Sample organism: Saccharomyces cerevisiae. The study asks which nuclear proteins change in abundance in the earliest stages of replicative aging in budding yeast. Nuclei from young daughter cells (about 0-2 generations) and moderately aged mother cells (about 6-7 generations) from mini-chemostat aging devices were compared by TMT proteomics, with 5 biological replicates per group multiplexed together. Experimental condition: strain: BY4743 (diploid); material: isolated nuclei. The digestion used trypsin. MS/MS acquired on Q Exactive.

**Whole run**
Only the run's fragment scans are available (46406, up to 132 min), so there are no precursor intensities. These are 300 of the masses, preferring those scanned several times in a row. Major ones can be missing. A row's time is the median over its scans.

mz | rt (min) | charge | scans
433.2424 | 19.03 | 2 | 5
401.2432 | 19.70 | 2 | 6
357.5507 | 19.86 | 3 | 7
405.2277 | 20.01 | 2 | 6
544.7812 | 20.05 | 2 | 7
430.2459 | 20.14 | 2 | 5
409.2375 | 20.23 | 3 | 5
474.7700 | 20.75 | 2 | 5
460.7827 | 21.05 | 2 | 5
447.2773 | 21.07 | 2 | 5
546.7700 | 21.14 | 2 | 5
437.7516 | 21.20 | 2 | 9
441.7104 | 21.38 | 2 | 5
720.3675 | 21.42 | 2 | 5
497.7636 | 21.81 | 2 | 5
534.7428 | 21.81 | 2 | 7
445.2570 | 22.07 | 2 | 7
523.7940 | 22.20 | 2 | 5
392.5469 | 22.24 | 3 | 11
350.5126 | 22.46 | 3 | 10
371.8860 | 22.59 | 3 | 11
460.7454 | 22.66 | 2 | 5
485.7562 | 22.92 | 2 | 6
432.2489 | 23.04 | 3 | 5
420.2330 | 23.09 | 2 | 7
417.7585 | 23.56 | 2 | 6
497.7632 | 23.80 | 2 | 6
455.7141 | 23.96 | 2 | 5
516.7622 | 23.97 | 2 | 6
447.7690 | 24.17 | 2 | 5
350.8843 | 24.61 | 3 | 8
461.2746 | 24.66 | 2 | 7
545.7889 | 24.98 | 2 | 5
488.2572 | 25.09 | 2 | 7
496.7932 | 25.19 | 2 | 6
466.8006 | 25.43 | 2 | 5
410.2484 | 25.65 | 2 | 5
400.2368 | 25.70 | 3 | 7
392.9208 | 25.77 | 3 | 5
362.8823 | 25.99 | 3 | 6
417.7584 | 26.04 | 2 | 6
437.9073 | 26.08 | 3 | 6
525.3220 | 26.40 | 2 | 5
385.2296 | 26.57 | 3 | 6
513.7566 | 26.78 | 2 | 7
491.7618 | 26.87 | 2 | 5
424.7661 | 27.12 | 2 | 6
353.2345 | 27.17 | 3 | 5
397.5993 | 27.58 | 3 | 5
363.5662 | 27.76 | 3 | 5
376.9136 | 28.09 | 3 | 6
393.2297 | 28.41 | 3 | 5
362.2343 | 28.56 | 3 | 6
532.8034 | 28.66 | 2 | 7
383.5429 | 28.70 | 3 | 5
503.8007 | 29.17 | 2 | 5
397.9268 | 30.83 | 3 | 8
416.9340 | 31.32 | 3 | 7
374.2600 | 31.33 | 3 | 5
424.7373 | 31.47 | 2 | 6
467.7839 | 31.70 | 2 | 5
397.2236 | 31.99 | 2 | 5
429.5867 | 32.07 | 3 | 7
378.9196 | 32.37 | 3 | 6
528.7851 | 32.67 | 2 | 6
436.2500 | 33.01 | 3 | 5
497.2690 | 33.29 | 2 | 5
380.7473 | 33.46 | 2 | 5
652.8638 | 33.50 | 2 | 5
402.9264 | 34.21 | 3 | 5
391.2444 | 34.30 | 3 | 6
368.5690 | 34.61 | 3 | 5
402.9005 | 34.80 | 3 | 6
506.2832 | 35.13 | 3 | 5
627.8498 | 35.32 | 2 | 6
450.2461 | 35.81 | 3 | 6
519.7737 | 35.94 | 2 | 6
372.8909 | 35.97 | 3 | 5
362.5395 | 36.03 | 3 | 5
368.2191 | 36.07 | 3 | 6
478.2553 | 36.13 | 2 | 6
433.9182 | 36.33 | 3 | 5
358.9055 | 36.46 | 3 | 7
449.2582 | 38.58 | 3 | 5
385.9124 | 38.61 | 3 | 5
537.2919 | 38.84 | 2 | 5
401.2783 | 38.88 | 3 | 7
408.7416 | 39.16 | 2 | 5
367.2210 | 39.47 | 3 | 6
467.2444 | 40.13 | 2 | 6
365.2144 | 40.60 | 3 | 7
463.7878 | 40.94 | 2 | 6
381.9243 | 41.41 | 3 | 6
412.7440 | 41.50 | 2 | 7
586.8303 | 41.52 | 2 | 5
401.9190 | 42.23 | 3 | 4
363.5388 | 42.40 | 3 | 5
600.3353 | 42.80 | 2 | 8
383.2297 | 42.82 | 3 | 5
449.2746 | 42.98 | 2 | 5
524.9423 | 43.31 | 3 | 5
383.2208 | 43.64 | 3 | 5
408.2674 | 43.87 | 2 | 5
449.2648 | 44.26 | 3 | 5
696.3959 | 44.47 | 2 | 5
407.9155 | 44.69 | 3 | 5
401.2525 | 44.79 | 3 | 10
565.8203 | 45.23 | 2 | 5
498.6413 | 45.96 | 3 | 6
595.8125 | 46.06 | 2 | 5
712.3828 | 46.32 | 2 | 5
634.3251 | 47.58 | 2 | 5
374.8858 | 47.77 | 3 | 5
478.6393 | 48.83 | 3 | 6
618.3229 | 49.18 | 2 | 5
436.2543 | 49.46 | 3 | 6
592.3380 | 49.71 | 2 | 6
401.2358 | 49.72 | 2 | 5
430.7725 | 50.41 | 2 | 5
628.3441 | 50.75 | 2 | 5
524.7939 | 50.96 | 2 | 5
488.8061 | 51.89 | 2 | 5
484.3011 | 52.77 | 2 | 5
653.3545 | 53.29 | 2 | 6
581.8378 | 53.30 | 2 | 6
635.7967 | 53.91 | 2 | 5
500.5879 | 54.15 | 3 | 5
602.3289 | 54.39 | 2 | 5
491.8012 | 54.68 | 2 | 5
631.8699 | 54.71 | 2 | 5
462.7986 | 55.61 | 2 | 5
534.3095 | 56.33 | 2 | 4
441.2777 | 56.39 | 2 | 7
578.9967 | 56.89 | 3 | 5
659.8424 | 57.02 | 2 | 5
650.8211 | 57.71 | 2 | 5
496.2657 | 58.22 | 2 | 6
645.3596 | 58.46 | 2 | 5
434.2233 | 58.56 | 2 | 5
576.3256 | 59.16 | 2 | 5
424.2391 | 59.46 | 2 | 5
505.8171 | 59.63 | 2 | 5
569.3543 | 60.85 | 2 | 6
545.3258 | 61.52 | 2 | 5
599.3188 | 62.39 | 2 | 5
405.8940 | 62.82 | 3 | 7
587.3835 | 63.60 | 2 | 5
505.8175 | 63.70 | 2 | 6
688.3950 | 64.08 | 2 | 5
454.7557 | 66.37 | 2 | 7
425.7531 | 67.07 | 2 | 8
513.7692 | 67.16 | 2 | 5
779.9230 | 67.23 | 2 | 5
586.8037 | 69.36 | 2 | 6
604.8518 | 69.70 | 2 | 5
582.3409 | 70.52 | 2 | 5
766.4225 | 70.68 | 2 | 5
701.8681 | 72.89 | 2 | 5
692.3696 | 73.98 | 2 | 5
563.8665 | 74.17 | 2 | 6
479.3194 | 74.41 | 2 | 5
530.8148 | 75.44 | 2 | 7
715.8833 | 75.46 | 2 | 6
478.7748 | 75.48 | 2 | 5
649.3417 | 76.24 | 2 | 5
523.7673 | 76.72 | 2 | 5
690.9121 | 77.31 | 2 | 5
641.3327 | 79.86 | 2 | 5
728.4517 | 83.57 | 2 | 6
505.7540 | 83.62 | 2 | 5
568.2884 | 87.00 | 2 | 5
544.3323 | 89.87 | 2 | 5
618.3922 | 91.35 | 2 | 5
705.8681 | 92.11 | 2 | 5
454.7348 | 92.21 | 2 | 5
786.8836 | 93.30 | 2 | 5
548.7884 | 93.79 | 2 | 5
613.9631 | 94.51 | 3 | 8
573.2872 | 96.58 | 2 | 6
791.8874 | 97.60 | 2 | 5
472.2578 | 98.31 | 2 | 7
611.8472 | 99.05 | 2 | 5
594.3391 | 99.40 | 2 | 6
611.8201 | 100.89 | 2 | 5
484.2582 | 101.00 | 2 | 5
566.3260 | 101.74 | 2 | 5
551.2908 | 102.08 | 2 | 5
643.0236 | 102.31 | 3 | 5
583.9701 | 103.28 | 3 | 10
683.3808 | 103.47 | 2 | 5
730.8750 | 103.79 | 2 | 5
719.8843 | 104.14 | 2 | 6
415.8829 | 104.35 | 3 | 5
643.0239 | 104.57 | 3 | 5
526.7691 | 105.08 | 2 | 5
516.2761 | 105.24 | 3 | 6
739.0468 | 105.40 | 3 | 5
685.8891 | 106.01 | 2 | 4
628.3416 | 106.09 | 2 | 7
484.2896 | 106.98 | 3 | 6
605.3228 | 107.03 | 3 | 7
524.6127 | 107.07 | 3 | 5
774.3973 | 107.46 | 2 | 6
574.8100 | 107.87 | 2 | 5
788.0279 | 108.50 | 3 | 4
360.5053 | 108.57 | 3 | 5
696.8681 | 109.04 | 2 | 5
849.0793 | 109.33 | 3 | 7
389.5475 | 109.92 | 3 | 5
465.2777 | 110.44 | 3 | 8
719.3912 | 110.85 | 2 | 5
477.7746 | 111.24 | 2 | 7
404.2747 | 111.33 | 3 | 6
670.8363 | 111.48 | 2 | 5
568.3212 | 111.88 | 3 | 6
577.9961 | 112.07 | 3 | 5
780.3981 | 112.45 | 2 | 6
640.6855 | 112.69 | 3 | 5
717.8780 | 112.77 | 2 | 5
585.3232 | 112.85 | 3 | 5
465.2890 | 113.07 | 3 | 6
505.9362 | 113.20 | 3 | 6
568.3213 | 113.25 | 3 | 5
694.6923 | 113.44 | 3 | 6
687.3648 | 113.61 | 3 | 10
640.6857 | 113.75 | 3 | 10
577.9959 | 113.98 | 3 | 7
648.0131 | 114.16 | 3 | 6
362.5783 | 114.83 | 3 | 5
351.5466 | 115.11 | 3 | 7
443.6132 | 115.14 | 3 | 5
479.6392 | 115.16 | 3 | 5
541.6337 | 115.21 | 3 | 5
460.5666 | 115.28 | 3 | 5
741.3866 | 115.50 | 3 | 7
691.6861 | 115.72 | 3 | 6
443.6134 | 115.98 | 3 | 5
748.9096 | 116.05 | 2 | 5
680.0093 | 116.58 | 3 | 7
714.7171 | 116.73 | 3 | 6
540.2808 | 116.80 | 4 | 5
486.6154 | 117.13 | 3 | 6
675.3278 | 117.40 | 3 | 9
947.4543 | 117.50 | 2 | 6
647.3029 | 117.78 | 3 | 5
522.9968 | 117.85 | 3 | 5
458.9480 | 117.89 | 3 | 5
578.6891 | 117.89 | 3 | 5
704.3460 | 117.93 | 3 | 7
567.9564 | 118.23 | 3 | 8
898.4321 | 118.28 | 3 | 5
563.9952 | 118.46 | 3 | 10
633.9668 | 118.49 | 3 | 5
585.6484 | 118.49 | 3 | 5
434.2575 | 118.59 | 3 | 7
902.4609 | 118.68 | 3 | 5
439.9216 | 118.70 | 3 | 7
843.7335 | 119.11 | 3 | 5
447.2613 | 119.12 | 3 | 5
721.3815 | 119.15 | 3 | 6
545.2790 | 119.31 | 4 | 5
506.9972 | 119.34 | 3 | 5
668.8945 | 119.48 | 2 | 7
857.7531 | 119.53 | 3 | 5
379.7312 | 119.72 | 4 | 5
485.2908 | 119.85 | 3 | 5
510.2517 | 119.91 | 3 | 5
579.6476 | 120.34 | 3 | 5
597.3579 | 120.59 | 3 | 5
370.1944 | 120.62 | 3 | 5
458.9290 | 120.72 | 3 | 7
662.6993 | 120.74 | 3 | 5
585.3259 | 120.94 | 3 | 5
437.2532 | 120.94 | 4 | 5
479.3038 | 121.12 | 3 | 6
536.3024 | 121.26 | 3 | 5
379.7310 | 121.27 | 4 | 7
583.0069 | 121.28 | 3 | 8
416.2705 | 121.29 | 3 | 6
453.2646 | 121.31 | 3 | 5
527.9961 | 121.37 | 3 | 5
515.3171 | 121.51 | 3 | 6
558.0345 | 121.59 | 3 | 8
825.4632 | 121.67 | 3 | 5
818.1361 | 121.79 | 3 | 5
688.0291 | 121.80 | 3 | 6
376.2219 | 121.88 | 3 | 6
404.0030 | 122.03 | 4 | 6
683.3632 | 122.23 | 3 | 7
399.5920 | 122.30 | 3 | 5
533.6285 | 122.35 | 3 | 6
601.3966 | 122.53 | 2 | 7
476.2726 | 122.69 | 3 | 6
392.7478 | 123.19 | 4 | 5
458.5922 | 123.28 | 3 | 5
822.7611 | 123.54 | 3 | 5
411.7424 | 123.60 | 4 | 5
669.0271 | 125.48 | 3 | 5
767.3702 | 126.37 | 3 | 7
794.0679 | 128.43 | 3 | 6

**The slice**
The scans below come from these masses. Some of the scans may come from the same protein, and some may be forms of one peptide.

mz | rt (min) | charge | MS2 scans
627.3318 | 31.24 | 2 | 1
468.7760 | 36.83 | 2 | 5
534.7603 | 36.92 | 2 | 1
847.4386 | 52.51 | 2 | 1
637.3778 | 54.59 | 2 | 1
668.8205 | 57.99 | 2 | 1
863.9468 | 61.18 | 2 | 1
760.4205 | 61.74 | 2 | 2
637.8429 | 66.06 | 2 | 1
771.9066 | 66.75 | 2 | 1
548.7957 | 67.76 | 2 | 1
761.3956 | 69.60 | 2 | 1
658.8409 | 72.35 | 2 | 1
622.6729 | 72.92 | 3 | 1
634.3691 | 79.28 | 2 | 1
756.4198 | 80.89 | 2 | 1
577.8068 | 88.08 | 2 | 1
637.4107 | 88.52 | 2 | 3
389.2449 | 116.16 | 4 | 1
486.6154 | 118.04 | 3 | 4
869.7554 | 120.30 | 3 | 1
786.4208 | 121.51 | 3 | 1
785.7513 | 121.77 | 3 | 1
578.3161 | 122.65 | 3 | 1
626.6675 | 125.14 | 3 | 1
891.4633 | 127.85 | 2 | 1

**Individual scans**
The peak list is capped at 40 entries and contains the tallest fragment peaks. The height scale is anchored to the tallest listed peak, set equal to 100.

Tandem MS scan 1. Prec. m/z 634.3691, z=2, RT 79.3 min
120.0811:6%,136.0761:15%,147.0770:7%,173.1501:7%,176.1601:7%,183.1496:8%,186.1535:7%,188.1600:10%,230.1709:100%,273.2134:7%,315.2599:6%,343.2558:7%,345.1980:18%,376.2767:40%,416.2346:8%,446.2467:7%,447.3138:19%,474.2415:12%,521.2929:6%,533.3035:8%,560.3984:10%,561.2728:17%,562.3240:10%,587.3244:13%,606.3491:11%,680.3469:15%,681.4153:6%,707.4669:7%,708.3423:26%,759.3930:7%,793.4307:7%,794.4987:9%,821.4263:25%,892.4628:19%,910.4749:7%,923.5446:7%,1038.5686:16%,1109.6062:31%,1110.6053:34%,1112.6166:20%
Top hit: [+229.1629]-DESFLAK[+229.1629] 0.99
Protein: Exocyst complex component SEC15 (SEC15, P22224)
Peak identities:
120.0811 Imm-F
230.1709 tag ion
345.1980 b1
376.2767 y1
446.2467 a2
447.3138 y2
474.2415 b2
560.3984 y3
561.2728 b3
680.3469 a4
707.4669 y4
708.3423 b4
793.4307 a5
794.4987 y5
821.4263 b5
892.4628 b6
923.5446 y6

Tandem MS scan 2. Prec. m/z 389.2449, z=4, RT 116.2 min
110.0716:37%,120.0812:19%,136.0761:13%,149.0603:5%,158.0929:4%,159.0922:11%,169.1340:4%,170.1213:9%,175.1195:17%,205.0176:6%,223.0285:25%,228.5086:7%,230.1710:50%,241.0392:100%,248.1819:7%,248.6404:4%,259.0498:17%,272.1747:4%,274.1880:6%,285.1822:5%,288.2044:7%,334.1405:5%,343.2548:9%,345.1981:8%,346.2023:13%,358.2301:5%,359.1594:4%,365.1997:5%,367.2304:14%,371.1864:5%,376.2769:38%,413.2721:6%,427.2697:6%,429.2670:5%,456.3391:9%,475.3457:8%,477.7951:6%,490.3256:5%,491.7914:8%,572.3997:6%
Top hit: [+229.1629]-HEK[+229.1629]EPVK[+229.1629] 0.99
Protein: Glucose-signaling factor 2 (GSF2, Q04697)
Peak identities:
110.0716 Imm-H
230.1710 tag ion
248.6404 b2++
285.1822 b3+++
367.2304 b1
376.2769 y1
427.2697 b3++
475.3457 y2
491.7914 b4++
572.3997 y3

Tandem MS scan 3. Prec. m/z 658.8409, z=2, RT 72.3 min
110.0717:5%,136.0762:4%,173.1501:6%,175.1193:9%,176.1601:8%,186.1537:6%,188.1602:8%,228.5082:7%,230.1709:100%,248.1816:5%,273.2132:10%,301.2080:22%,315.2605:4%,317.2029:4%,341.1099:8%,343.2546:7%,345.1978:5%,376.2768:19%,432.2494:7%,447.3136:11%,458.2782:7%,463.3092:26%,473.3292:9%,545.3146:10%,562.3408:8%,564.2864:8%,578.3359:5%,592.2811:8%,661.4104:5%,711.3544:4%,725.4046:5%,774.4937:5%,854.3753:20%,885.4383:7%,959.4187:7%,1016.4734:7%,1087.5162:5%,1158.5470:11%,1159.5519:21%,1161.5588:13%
Top hit: [+229.1629]-AMC[+57.0215]FDSK[+229.1629] 0.99
Protein: WD repeat-containing protein JIP5 (JIP5, Q06214)
Peak identities:
230.1709 tag ion
273.2132 a1
301.2080 b1
376.2768 y1
432.2494 b2
463.3092 y2
564.2864 a3
578.3359 y3
592.2811 b3
725.4046 y4
854.3753 b5
885.4383 y5
1016.4734 y6

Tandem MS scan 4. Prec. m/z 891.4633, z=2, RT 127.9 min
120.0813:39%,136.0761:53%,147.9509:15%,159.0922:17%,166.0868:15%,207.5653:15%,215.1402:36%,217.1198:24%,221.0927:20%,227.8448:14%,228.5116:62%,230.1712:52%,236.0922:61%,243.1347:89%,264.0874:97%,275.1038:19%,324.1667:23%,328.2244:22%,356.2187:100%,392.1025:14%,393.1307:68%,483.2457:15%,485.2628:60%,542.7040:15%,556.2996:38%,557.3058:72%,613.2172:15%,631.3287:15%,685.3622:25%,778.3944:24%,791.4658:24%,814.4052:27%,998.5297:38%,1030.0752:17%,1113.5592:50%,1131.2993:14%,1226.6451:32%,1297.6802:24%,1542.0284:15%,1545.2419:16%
Top hit: unidentified

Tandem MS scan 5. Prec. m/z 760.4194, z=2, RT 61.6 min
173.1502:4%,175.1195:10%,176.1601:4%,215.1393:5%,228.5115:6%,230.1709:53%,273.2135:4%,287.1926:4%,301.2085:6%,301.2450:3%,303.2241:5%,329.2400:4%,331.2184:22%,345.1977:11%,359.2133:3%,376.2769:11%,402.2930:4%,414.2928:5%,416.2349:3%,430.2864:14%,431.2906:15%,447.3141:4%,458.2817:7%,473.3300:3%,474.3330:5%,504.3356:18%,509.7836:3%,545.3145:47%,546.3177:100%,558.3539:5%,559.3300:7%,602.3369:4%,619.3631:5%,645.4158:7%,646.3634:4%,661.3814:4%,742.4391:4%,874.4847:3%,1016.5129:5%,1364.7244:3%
Top hit: [+229.1629]-DLTSPSAN[+0.9840]GAK[+229.1629] 0.99
Protein: Glucose-signaling factor 2 (GSF2, Q04697)
Peak identities:
230.1709 tag ion
345.1977 b1
376.2769 y1
430.2864 a2
447.3141 y2
458.2817 b2
504.3356 y3
559.3300 b3
602.3369 y4-NH3
619.3631 y4
646.3634 b4
874.4847 y7
1016.5129 b8

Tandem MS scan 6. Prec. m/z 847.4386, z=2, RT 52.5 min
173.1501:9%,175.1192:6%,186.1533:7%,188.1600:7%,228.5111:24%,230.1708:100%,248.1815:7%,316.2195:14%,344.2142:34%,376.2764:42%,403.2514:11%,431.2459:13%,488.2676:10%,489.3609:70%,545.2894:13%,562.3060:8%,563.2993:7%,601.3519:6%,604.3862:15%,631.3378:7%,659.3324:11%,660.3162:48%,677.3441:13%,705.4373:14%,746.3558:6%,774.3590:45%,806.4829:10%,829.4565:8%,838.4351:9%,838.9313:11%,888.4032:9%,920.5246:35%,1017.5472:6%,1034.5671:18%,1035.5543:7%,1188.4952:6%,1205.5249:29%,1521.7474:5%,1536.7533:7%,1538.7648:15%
Top hit: [+229.1629]-NSGGNN[+0.9840]NTTDLK[+229.1629] 0.65; alternatively [+229.1629]-NSGGN[+0.9840]NNTTDLK[+229.1629] 0.30
Protein: Glucose-signaling factor 2 (GSF2, Q04697)
Peak identities (top candidate):
230.1708 tag ion
316.2195 a1
344.2142 b1
376.2764 y1
403.2514 a2
431.2459 b2
488.2676 b3
489.3609 y2
545.2894 b4
604.3862 y3
631.3378 a5
659.3324 b5
705.4373 y4
774.3590 b6
806.4829 y5
838.4351 p-H2O++
838.9313 p-NH3++
888.4032 b7
920.5246 y6
1017.5472 y7-H2O
1035.5543 y7
1188.4952 b10-NH3
1205.5249 b10

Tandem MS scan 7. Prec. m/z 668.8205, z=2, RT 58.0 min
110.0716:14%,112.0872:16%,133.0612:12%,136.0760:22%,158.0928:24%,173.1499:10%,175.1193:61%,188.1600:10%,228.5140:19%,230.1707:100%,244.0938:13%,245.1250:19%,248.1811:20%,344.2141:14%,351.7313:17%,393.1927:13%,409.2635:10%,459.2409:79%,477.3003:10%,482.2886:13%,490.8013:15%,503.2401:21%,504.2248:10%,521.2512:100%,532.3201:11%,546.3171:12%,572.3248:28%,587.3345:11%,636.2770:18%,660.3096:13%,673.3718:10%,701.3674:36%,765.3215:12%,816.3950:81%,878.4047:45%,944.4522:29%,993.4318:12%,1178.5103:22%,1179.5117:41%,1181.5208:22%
Top hit: [+229.1629]-NDLEDQMSR 0.99
Protein: WD repeat-containing protein JIP5 (JIP5, Q06214)
Peak identities:
112.0872 Imm-R-NH3
158.0928 y1-NH3
175.1193 y1
230.1707 tag ion
244.0938 internal-DQ
245.1250 y2-NH3
344.2141 b1
393.1927 y3
459.2409 b2
503.2401 y4-H2O
504.2248 y4-NH3
521.2512 y4
572.3248 b3
636.2770 y5
660.3096 p-NH3++
673.3718 a4
701.3674 b4
765.3215 y6
816.3950 b5
878.4047 y7
944.4522 b6
993.4318 y8

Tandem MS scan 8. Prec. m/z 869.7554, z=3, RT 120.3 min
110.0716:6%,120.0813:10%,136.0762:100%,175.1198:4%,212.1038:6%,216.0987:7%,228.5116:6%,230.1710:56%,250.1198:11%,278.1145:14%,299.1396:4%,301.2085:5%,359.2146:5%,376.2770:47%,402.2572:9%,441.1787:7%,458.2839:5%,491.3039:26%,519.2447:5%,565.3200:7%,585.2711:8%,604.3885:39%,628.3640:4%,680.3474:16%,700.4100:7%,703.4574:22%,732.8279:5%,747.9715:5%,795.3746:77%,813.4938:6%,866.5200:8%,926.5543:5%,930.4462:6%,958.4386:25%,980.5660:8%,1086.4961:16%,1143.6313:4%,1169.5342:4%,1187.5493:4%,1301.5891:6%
Top hit: [+229.1629]-ATYDDYQTNYYNYVIDK[+229.1629] 0.99
Protein: Glucose-signaling factor 2 (GSF2, Q04697)
Peak identities:
136.0762 Imm-Y
216.0987 internal-TN
230.1710 tag ion
250.1198 internal-NY-CO
278.1145 internal-NY
301.2085 b1
376.2770 y1
402.2572 b2
441.1787 internal-NYY
491.3039 y2
565.3200 b3
604.3885 y3
680.3474 b4
703.4574 y4
795.3746 b5
866.5200 y5
930.4462 a6
958.4386 b6
980.5660 y6
1086.4961 b7
1143.6313 y7
1169.5342 b8-H2O
1187.5493 b8
1301.5891 b9

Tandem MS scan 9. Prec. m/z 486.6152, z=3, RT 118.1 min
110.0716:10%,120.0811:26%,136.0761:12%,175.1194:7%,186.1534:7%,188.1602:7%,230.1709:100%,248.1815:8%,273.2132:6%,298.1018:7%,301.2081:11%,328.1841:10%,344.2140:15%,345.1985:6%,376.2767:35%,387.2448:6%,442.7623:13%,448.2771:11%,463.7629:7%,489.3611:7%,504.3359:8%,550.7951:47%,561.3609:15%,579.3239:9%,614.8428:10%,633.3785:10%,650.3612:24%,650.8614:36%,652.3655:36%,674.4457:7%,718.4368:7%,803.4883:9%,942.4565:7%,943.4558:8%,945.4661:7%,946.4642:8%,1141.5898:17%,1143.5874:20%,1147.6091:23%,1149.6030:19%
Top hit: [+229.1629]-AFTFEGSLK[+229.1629] 0.95
Protein: Alanine/arginine aminopeptidase (AAP1, P37898)
Peak identities:
120.0811 Imm-F
230.1709 tag ion
273.2132 a1
301.2081 b1
376.2767 y1
448.2771 b2
489.3611 y2
579.3239 y8++

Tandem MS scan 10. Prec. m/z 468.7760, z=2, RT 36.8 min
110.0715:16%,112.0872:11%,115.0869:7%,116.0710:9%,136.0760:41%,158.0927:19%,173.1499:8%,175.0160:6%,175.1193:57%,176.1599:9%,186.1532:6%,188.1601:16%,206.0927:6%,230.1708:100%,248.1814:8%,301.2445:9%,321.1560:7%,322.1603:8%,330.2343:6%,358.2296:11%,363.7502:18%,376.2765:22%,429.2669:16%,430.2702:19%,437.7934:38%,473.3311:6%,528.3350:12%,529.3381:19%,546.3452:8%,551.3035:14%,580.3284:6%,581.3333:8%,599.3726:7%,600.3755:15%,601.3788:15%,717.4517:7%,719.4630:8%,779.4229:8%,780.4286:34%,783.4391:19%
Top hit: [+229.1629]-GAVAAYR 0.95
Protein: Glucose-signaling factor 2 (GSF2, Q04697)
Peak identities:
112.0872 Imm-R-NH3
136.0760 Imm-Y
158.0927 y1-NH3
175.1193 y1
230.1708 tag ion
321.1560 y2-NH3
330.2343 a2
358.2296 b2
528.3350 b4
599.3726 b5

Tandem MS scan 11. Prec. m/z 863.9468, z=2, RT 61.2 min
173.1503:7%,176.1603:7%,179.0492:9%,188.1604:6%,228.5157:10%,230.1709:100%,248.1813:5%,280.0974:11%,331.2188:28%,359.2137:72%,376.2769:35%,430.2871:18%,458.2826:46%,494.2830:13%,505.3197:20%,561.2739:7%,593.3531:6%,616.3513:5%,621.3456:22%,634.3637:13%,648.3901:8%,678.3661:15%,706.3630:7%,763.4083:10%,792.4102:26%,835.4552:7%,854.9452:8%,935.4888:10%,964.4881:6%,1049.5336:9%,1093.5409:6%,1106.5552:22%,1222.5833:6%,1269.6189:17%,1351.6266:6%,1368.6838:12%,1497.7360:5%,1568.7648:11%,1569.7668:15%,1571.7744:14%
Top hit: [+229.1629]-EVYGNATEEEK[+229.1629] 0.99
Protein: Uncharacterized protein YNR040W (YNR040W, P53736)
Peak identities:
230.1709 tag ion
331.2188 a1
359.2137 b1
376.2769 y1
430.2871 a2
458.2826 b2
505.3197 y2
593.3531 a3
616.3513 y3-H2O
621.3456 b3
634.3637 y3
678.3661 b4
763.4083 y4
792.4102 b5
854.9452 p-H2O++
935.4888 y6
964.4881 b7
1049.5336 y7
1093.5409 b8
1106.5552 y8
1222.5833 b9
1269.6189 y9
1351.6266 b10
1368.6838 y10

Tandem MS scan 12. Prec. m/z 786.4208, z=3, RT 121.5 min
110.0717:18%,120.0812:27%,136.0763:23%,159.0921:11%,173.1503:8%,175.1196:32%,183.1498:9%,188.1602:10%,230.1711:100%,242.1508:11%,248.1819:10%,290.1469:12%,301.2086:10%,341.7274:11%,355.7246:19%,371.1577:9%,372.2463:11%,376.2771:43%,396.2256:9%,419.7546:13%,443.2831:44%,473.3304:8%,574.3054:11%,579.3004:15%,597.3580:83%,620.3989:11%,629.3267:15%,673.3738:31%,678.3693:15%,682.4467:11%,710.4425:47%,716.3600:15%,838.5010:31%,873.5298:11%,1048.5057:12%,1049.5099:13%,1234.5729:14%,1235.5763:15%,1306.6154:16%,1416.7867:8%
Top hit: [+229.1629]-AAAPGIQLVAGEGFQSPLEDR selected as M+2 0.98
Protein: Glucose-signaling factor 2 (GSF2, Q04697)
Peak identities:
120.0812 Imm-F
175.1196 y1
230.1711 tag ion
242.1508 internal-IQ
290.1469 y2
301.2086 b1
372.2463 b2
396.2256 internal-PGIQ
443.2831 b3
597.3580 b5
629.3267 y5
682.4467 a6
710.4425 b6
716.3600 y6
838.5010 b7
1048.5057 y9
1049.5099 y9 isotope
1234.5729 y11
1235.5763 y11 isotope

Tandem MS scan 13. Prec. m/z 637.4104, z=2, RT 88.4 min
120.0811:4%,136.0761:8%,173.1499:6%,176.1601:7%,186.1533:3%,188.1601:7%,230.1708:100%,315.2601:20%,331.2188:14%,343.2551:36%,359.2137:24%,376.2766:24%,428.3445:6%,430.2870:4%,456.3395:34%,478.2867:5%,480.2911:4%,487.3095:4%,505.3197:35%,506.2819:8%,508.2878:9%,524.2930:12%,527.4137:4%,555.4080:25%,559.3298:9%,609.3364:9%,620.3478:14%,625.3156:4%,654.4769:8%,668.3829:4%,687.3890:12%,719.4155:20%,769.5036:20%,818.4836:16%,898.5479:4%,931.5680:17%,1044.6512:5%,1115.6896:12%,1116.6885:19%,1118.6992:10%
Top hit: [+229.1629]-LLVVDEK[+229.1629] 0.85; alternatively [+229.1629]-LIVVDEK[+229.1629] 0.15
Protein: Inosine-5'-monophosphate dehydrogenase 2 (IMD2, P38697) (or a close relative)
Peak identities (top candidate):
230.1708 tag ion
315.2601 a1
343.2551 b1
376.2766 y1
428.3445 a2
456.3395 b2
487.3095 y2-H2O
505.3197 y2
527.4137 a3
555.4080 b3
620.3478 y3
654.4769 b4
719.4155 y4
769.5036 b5
818.4836 y5
898.5479 b6
931.5680 y6

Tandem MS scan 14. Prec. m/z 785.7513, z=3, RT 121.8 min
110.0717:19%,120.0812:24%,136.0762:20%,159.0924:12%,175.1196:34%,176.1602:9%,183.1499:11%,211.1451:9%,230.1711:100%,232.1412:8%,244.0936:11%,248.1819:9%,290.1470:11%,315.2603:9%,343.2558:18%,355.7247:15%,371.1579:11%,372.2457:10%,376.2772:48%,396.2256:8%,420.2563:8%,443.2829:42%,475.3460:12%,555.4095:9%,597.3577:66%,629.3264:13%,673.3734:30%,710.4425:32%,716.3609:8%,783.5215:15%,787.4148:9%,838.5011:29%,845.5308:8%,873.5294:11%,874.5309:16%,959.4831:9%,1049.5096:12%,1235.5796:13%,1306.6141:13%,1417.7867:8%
Top hit: [+229.1629]-AAAPGIQLVAGEGFQSPLEDR 0.90
Protein: Glucose-signaling factor 2 (GSF2, Q04697)
Peak identities:
120.0812 Imm-F
175.1196 y1
230.1711 tag ion
244.0936 internal-GEG
290.1470 y2
372.2457 b2
396.2256 internal-PGIQ
443.2829 b3
597.3577 b5
629.3264 y5
710.4425 b6
716.3609 y6
838.5011 b7

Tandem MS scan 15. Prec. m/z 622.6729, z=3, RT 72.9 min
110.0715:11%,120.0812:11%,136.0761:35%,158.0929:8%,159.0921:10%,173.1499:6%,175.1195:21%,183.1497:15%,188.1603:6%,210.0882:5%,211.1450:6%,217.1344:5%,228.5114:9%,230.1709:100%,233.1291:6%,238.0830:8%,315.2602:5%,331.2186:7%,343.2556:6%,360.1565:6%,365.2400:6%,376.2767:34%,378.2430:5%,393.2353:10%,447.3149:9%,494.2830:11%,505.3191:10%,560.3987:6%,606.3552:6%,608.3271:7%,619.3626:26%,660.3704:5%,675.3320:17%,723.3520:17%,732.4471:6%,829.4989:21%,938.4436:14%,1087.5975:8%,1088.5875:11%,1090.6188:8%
Top hit: [+229.1629]-TYNDTNVPINEK[+229.1629] 0.99
Protein: Glutamate--cysteine ligase (GSH1, P32477)
Peak identities:
136.0761 Imm-Y
230.1709 tag ion
331.2186 b1
376.2767 y1
494.2830 b2
505.3191 y2
608.3271 b3
619.3626 y3
723.3520 b4
732.4471 y4
829.4989 y5
938.4436 b6

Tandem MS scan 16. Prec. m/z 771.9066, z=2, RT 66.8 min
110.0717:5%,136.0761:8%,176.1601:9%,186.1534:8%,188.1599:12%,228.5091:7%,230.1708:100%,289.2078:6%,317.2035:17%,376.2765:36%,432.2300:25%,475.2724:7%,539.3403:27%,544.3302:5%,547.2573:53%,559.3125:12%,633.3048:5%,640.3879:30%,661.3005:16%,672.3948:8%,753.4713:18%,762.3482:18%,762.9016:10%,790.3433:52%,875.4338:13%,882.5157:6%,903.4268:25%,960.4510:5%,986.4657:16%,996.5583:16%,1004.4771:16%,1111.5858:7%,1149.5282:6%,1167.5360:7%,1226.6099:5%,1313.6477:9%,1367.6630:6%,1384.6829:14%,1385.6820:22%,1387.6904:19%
Top hit: [+229.1629]-SDDNELTYK[+229.1629] 0.99
Protein: Altered inheritance of mitochondria protein 6 (AIM6, Q07716)
Peak identities:
136.0761 Imm-Y
230.1708 tag ion
289.2078 a1
317.2035 b1
376.2765 y1
432.2300 b2
539.3403 y2
547.2573 b3
633.3048 a4
640.3879 y3
661.3005 b4
753.4713 y4
762.3482 a5
762.9016 p-H2O++
790.3433 b5
875.4338 a6
882.5157 y5
903.4268 b6
986.4657 b7-H2O
996.5583 y6
1004.4771 b7
1111.5858 y7
1149.5282 b8-H2O
1167.5360 b8
1226.6099 y8

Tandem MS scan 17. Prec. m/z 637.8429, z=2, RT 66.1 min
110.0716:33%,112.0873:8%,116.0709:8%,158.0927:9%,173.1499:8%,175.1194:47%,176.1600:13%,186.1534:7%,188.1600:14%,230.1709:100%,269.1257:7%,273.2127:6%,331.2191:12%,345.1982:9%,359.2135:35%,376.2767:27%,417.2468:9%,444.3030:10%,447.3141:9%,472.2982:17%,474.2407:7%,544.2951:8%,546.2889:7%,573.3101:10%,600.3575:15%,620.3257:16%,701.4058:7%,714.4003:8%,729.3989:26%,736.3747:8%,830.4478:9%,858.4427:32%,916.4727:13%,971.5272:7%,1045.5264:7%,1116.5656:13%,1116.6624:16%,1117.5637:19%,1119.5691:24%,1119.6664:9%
Top hit: [+229.1629]-EIQEELER 0.95
Protein: Structural maintenance of chromosomes protein 1 (SMC1, P32908)
Peak identities:
112.0873 Imm-R-NH3
158.0927 y1-NH3
175.1194 y1
230.1709 tag ion
331.2191 a1
359.2135 b1
417.2468 y3
444.3030 a2
472.2982 b2
546.2889 y4
600.3575 b3
701.4058 a4
729.3989 b4
830.4478 a5
858.4427 b5
916.4727 y7
971.5272 b6

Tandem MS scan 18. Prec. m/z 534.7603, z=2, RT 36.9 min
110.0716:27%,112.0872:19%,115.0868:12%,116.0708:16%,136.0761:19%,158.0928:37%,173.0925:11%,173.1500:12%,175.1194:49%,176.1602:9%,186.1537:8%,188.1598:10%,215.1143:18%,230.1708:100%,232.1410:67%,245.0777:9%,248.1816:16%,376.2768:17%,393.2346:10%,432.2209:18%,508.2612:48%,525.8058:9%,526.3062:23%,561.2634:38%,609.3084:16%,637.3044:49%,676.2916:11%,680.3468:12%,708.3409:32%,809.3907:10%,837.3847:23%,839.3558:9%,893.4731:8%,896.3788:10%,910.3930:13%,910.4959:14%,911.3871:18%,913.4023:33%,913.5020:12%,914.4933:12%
Top hit: [+229.1629]-YDEAEGR 0.99
Protein: Structural maintenance of chromosomes protein 1 (SMC1, P32908)
Peak identities:
112.0872 Imm-R-NH3
136.0761 Imm-Y
158.0928 y1-NH3
175.1194 y1
215.1143 y2-NH3
230.1708 tag ion
232.1410 y2
245.0777 internal-DE
393.2346 b1
432.2209 y4
508.2612 b2
561.2634 y5
609.3084 a3
637.3044 b3
676.2916 y6
680.3468 a4
708.3409 b4
809.3907 a5
837.3847 b5

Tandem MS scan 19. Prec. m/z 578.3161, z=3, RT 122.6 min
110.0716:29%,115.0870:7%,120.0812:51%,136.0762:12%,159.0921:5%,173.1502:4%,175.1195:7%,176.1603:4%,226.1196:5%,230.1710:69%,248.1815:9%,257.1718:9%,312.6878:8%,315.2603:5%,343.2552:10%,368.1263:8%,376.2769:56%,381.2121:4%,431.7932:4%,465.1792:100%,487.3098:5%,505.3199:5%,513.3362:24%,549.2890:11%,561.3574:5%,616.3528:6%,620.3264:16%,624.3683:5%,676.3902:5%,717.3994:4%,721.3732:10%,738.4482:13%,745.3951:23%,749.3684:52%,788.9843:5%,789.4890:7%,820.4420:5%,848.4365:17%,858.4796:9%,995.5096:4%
Top hit: not identified

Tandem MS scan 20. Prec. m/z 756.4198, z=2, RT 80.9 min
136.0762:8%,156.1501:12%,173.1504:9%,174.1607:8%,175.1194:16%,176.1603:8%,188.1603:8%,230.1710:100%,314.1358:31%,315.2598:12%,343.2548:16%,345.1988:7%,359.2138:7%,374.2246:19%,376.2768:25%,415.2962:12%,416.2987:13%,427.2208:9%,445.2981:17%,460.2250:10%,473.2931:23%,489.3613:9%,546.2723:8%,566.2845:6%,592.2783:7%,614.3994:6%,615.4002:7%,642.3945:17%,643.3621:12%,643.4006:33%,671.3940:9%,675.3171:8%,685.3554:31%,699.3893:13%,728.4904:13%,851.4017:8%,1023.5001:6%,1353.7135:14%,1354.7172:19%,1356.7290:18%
Top hit: [+229.1629]-SEFEEATLK[+229.1629] 0.60
Protein: Myosin-1 (MYO1, P08964), if the peptide is right
Peak identities:
230.1710 tag ion
376.2768 y1
489.3613 y2
851.4017 b5
1023.5001 b7

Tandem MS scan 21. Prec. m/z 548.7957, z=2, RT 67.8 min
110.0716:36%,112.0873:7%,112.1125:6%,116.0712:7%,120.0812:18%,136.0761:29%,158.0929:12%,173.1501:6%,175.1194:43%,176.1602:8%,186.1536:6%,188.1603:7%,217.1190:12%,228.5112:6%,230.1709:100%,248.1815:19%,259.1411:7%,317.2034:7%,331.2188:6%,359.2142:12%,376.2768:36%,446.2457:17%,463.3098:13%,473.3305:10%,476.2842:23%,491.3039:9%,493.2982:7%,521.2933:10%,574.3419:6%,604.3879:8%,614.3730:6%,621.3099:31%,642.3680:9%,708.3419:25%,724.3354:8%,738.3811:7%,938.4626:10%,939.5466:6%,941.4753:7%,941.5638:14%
Top hit: [+229.1629]-EFDSLTR 0.40
Protein: Exocyst complex component SEC15 (SEC15, P22224), if the peptide is right
Peak identities:
112.0873 Imm-R-NH3
120.0812 Imm-F
158.0929 y1-NH3
175.1194 y1
230.1709 tag ion
259.1411 y2-NH3
331.2188 a1
359.2142 b1
476.2842 y4
621.3099 b3
708.3419 b4
738.3811 y6

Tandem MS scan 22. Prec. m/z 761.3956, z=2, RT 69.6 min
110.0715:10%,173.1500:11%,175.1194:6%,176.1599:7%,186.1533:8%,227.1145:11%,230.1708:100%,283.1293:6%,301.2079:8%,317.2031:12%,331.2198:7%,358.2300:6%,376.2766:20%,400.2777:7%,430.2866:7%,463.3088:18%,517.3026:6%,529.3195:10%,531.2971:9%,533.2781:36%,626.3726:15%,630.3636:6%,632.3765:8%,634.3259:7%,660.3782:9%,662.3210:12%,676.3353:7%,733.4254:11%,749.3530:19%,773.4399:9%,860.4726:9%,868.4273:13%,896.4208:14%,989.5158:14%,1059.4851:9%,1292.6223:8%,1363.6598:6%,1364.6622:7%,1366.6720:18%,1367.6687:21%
Top hit: [+229.1629]-STDESFYSK[+229.1629] 0.99
Protein: Myosin-1 (MYO1, P08964)
Peak identities:
230.1708 tag ion
317.2031 b1
376.2766 y1
463.3088 y2
533.2781 b3
626.3726 y3
634.3259 a4
662.3210 b4
749.3530 b5
773.4399 y4
860.4726 y5
868.4273 a6
896.4208 b6
989.5158 y6
1059.4851 b7

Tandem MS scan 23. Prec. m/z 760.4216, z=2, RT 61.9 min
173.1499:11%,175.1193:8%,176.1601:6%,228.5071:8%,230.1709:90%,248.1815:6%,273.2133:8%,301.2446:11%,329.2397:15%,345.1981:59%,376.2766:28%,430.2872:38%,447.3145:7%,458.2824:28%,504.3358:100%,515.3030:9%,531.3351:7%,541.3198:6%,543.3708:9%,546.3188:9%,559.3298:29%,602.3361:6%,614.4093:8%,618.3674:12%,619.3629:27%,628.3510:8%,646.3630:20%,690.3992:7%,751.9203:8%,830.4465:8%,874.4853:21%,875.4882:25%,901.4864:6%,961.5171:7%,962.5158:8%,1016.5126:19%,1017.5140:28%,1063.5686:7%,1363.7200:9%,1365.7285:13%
Same precursor as scan 5 and at about the same time. Recurring here: scan 5's b3, b4, b8, y1, y2, y3, y4 and y7.
Top hit: [+229.1629]-DLTSPSAN[+0.9840]GAK[+229.1629] 0.99
Protein: Glucose-signaling factor 2 (GSF2, Q04697)
Peak identities:
230.1709 tag ion
345.1981 b1
376.2766 y1
430.2872 a2
447.3145 y2
458.2824 b2
504.3358 y3
531.3351 a3
541.3198 b3-H2O
559.3298 b3
602.3361 y4-NH3
618.3674 a4
619.3629 y4
628.3510 b4-H2O
646.3630 b4
690.3992 y5
830.4465 b6
874.4853 y7
901.4864 b7
961.5171 y8
962.5158 y8 isotope
1016.5126 b8

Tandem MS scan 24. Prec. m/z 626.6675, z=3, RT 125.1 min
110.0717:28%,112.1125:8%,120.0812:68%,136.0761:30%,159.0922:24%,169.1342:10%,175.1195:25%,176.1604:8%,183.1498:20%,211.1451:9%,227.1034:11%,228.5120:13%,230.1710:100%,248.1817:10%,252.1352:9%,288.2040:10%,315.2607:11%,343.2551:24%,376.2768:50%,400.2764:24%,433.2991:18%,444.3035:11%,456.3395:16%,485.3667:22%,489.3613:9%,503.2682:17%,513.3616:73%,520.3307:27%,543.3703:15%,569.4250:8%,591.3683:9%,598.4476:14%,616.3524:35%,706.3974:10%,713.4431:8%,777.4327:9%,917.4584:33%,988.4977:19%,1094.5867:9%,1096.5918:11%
Top hit: [+229.1629]-TGDLWDALADASGK[+229.1629] 0.99
Protein: Alanine/arginine aminopeptidase (AAP1, P37898)
Peak identities:
159.0922 Imm-W
230.1710 tag ion
376.2768 y1
433.2991 y2
503.2682 b3
520.3307 y3
591.3683 y4
616.3524 b4
706.3974 y5
777.4327 y6
917.4584 b6
988.4977 b7

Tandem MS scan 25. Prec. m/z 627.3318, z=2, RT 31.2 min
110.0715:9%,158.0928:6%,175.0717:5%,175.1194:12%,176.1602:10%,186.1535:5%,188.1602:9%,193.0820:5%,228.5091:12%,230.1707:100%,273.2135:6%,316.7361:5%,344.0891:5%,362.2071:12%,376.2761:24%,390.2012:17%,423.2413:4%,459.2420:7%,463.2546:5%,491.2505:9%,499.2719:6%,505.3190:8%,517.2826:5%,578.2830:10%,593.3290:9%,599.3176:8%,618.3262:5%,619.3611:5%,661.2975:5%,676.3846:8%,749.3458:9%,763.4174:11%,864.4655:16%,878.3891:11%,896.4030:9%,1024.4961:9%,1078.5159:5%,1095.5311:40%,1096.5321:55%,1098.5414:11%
Top hit: [+229.1629]-C[+57.0215]TSGNEK[+229.1629] 0.99
Protein: Alanine/arginine aminopeptidase (AAP1, P37898)
Peak identities:
230.1707 tag ion
362.2071 a1
376.2761 y1
390.2012 b1
463.2546 a2
491.2505 b2
505.3190 y2
578.2830 b3
618.3262 p-H2O++
619.3611 y3
676.3846 y4
749.3458 b5
763.4174 y5
864.4655 y6
878.3891 b6

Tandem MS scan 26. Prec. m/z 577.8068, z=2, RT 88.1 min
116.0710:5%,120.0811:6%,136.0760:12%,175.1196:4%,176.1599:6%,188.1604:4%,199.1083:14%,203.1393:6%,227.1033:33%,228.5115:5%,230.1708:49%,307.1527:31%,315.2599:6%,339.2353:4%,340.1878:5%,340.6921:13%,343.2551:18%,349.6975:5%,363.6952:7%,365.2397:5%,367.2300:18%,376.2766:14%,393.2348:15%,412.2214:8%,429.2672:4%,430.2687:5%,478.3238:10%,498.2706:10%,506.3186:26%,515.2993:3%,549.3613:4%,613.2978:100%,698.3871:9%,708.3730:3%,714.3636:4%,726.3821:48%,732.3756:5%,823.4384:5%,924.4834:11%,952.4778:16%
Top hit: [+229.1629]-HMDLPEIA 0.99
Protein: Glucose-signaling factor 2 (GSF2, Q04697)
Peak identities:
199.1083 internal-PE-CO
203.1393 y2
227.1033 internal-PE
230.1708 tag ion
339.2353 a1
340.1878 internal-LPE
363.6952 b4++
367.2300 b1
412.2214 b5++
498.2706 b2
613.2978 b3
698.3871 a4
708.3730 b4-H2O
726.3821 b4
823.4384 b5
924.4834 a6
952.4778 b6

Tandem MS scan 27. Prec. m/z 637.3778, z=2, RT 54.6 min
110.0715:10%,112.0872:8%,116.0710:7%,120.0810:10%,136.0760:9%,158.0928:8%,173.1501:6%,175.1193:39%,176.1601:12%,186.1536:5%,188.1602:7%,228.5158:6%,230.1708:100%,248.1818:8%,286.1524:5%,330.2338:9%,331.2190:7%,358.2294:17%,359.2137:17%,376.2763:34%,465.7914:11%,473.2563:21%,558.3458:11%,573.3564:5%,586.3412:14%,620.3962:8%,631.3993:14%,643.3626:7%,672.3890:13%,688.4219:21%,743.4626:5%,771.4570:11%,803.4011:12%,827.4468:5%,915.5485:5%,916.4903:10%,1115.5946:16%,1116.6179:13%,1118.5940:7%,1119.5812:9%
Top hit: [+229.1629]-ENLGPSAK[+229.1629] 0.99
Protein: Alanine/arginine aminopeptidase (AAP1, P37898)
Peak identities:
230.1708 tag ion
331.2190 a1
359.2137 b1
376.2763 y1
473.2563 b2
558.3458 a3
586.3412 b3
631.3993 y4
643.3626 b4
688.4219 y5
827.4468 b6
915.5485 y7

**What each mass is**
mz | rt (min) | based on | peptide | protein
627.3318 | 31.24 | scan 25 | [+229.1629]-C[+57.0215]TSGNEK[+229.1629] | AAP1
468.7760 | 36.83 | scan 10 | [+229.1629]-GAVAAYR | GSF2
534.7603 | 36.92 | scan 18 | [+229.1629]-YDEAEGR | SMC1
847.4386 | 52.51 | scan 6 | [+229.1629]-NSGGNN[+0.9840]NTTDLK[+229.1629] (site uncertain) | GSF2
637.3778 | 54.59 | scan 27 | [+229.1629]-ENLGPSAK[+229.1629] | AAP1
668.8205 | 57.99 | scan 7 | [+229.1629]-NDLEDQMSR | JIP5
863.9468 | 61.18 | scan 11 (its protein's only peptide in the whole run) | [+229.1629]-EVYGNATEEEK[+229.1629] | YNR040W (rests on one peptide)
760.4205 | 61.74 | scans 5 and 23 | [+229.1629]-DLTSPSAN[+0.9840]GAK[+229.1629] | GSF2
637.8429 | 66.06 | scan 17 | [+229.1629]-EIQEELER | SMC1
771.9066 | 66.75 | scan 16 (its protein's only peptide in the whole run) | [+229.1629]-SDDNELTYK[+229.1629] | AIM6 (rests on one peptide)
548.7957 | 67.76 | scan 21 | [+229.1629]-EFDSLTR (only a guess) | SEC15, if the peptide is right
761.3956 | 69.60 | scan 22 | [+229.1629]-STDESFYSK[+229.1629] | MYO1
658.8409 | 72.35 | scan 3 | [+229.1629]-AMC[+57.0215]FDSK[+229.1629] | JIP5
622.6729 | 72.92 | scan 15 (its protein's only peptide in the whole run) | [+229.1629]-TYNDTNVPINEK[+229.1629] | GSH1 (rests on one peptide)
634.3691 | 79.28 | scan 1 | [+229.1629]-DESFLAK[+229.1629] | SEC15
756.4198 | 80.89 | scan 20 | [+229.1629]-SEFEEATLK[+229.1629] (uncertain) | MYO1, if the peptide is right
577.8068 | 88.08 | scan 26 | [+229.1629]-HMDLPEIA | GSF2
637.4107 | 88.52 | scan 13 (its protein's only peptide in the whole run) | [+229.1629]-LLVVDEK[+229.1629] | IMD2 (or a close relative) (rests on one peptide)
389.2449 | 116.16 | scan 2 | [+229.1629]-HEK[+229.1629]EPVK[+229.1629] | GSF2
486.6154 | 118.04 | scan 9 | [+229.1629]-AFTFEGSLK[+229.1629] | AAP1
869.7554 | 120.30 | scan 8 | [+229.1629]-ATYDDYQTNYYNYVIDK[+229.1629] | GSF2
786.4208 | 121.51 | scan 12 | [+229.1629]-AAAPGIQLVAGEGFQSPLEDR selected as M+2 | GSF2
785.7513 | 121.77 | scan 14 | [+229.1629]-AAAPGIQLVAGEGFQSPLEDR | GSF2
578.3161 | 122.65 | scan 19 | unknown | -
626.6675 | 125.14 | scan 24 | [+229.1629]-TGDLWDALADASGK[+229.1629] | AAP1
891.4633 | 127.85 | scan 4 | unknown | -

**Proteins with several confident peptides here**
- Scans 2, 5, 6, 8, 10, 12, 14, 23 and 26: 7 peptides of Glucose-signaling factor 2 (GSF2, Q04697). These scans cover residues 51-57, 156-163, 218-240, 254-270, 273-279 and 286-306 of its 403 residues.
- Scans 3 and 7: 2 peptides of WD repeat-containing protein JIP5 (JIP5, Q06214). These scans cover residues 134-140 and 312-320 of its 492 residues.
- Scans 9, 24, 25 and 27: 4 peptides of Alanine/arginine aminopeptidase (AAP1, P37898). These scans cover residues 25-33, 87-94, 423-436 and 653-659 of its 856 residues.
- Scans 17 and 18: 2 peptides of Structural maintenance of chromosomes protein 1 (SMC1, P32908). These scans cover residues 416-423 and 1025-1031 of its 1225 residues.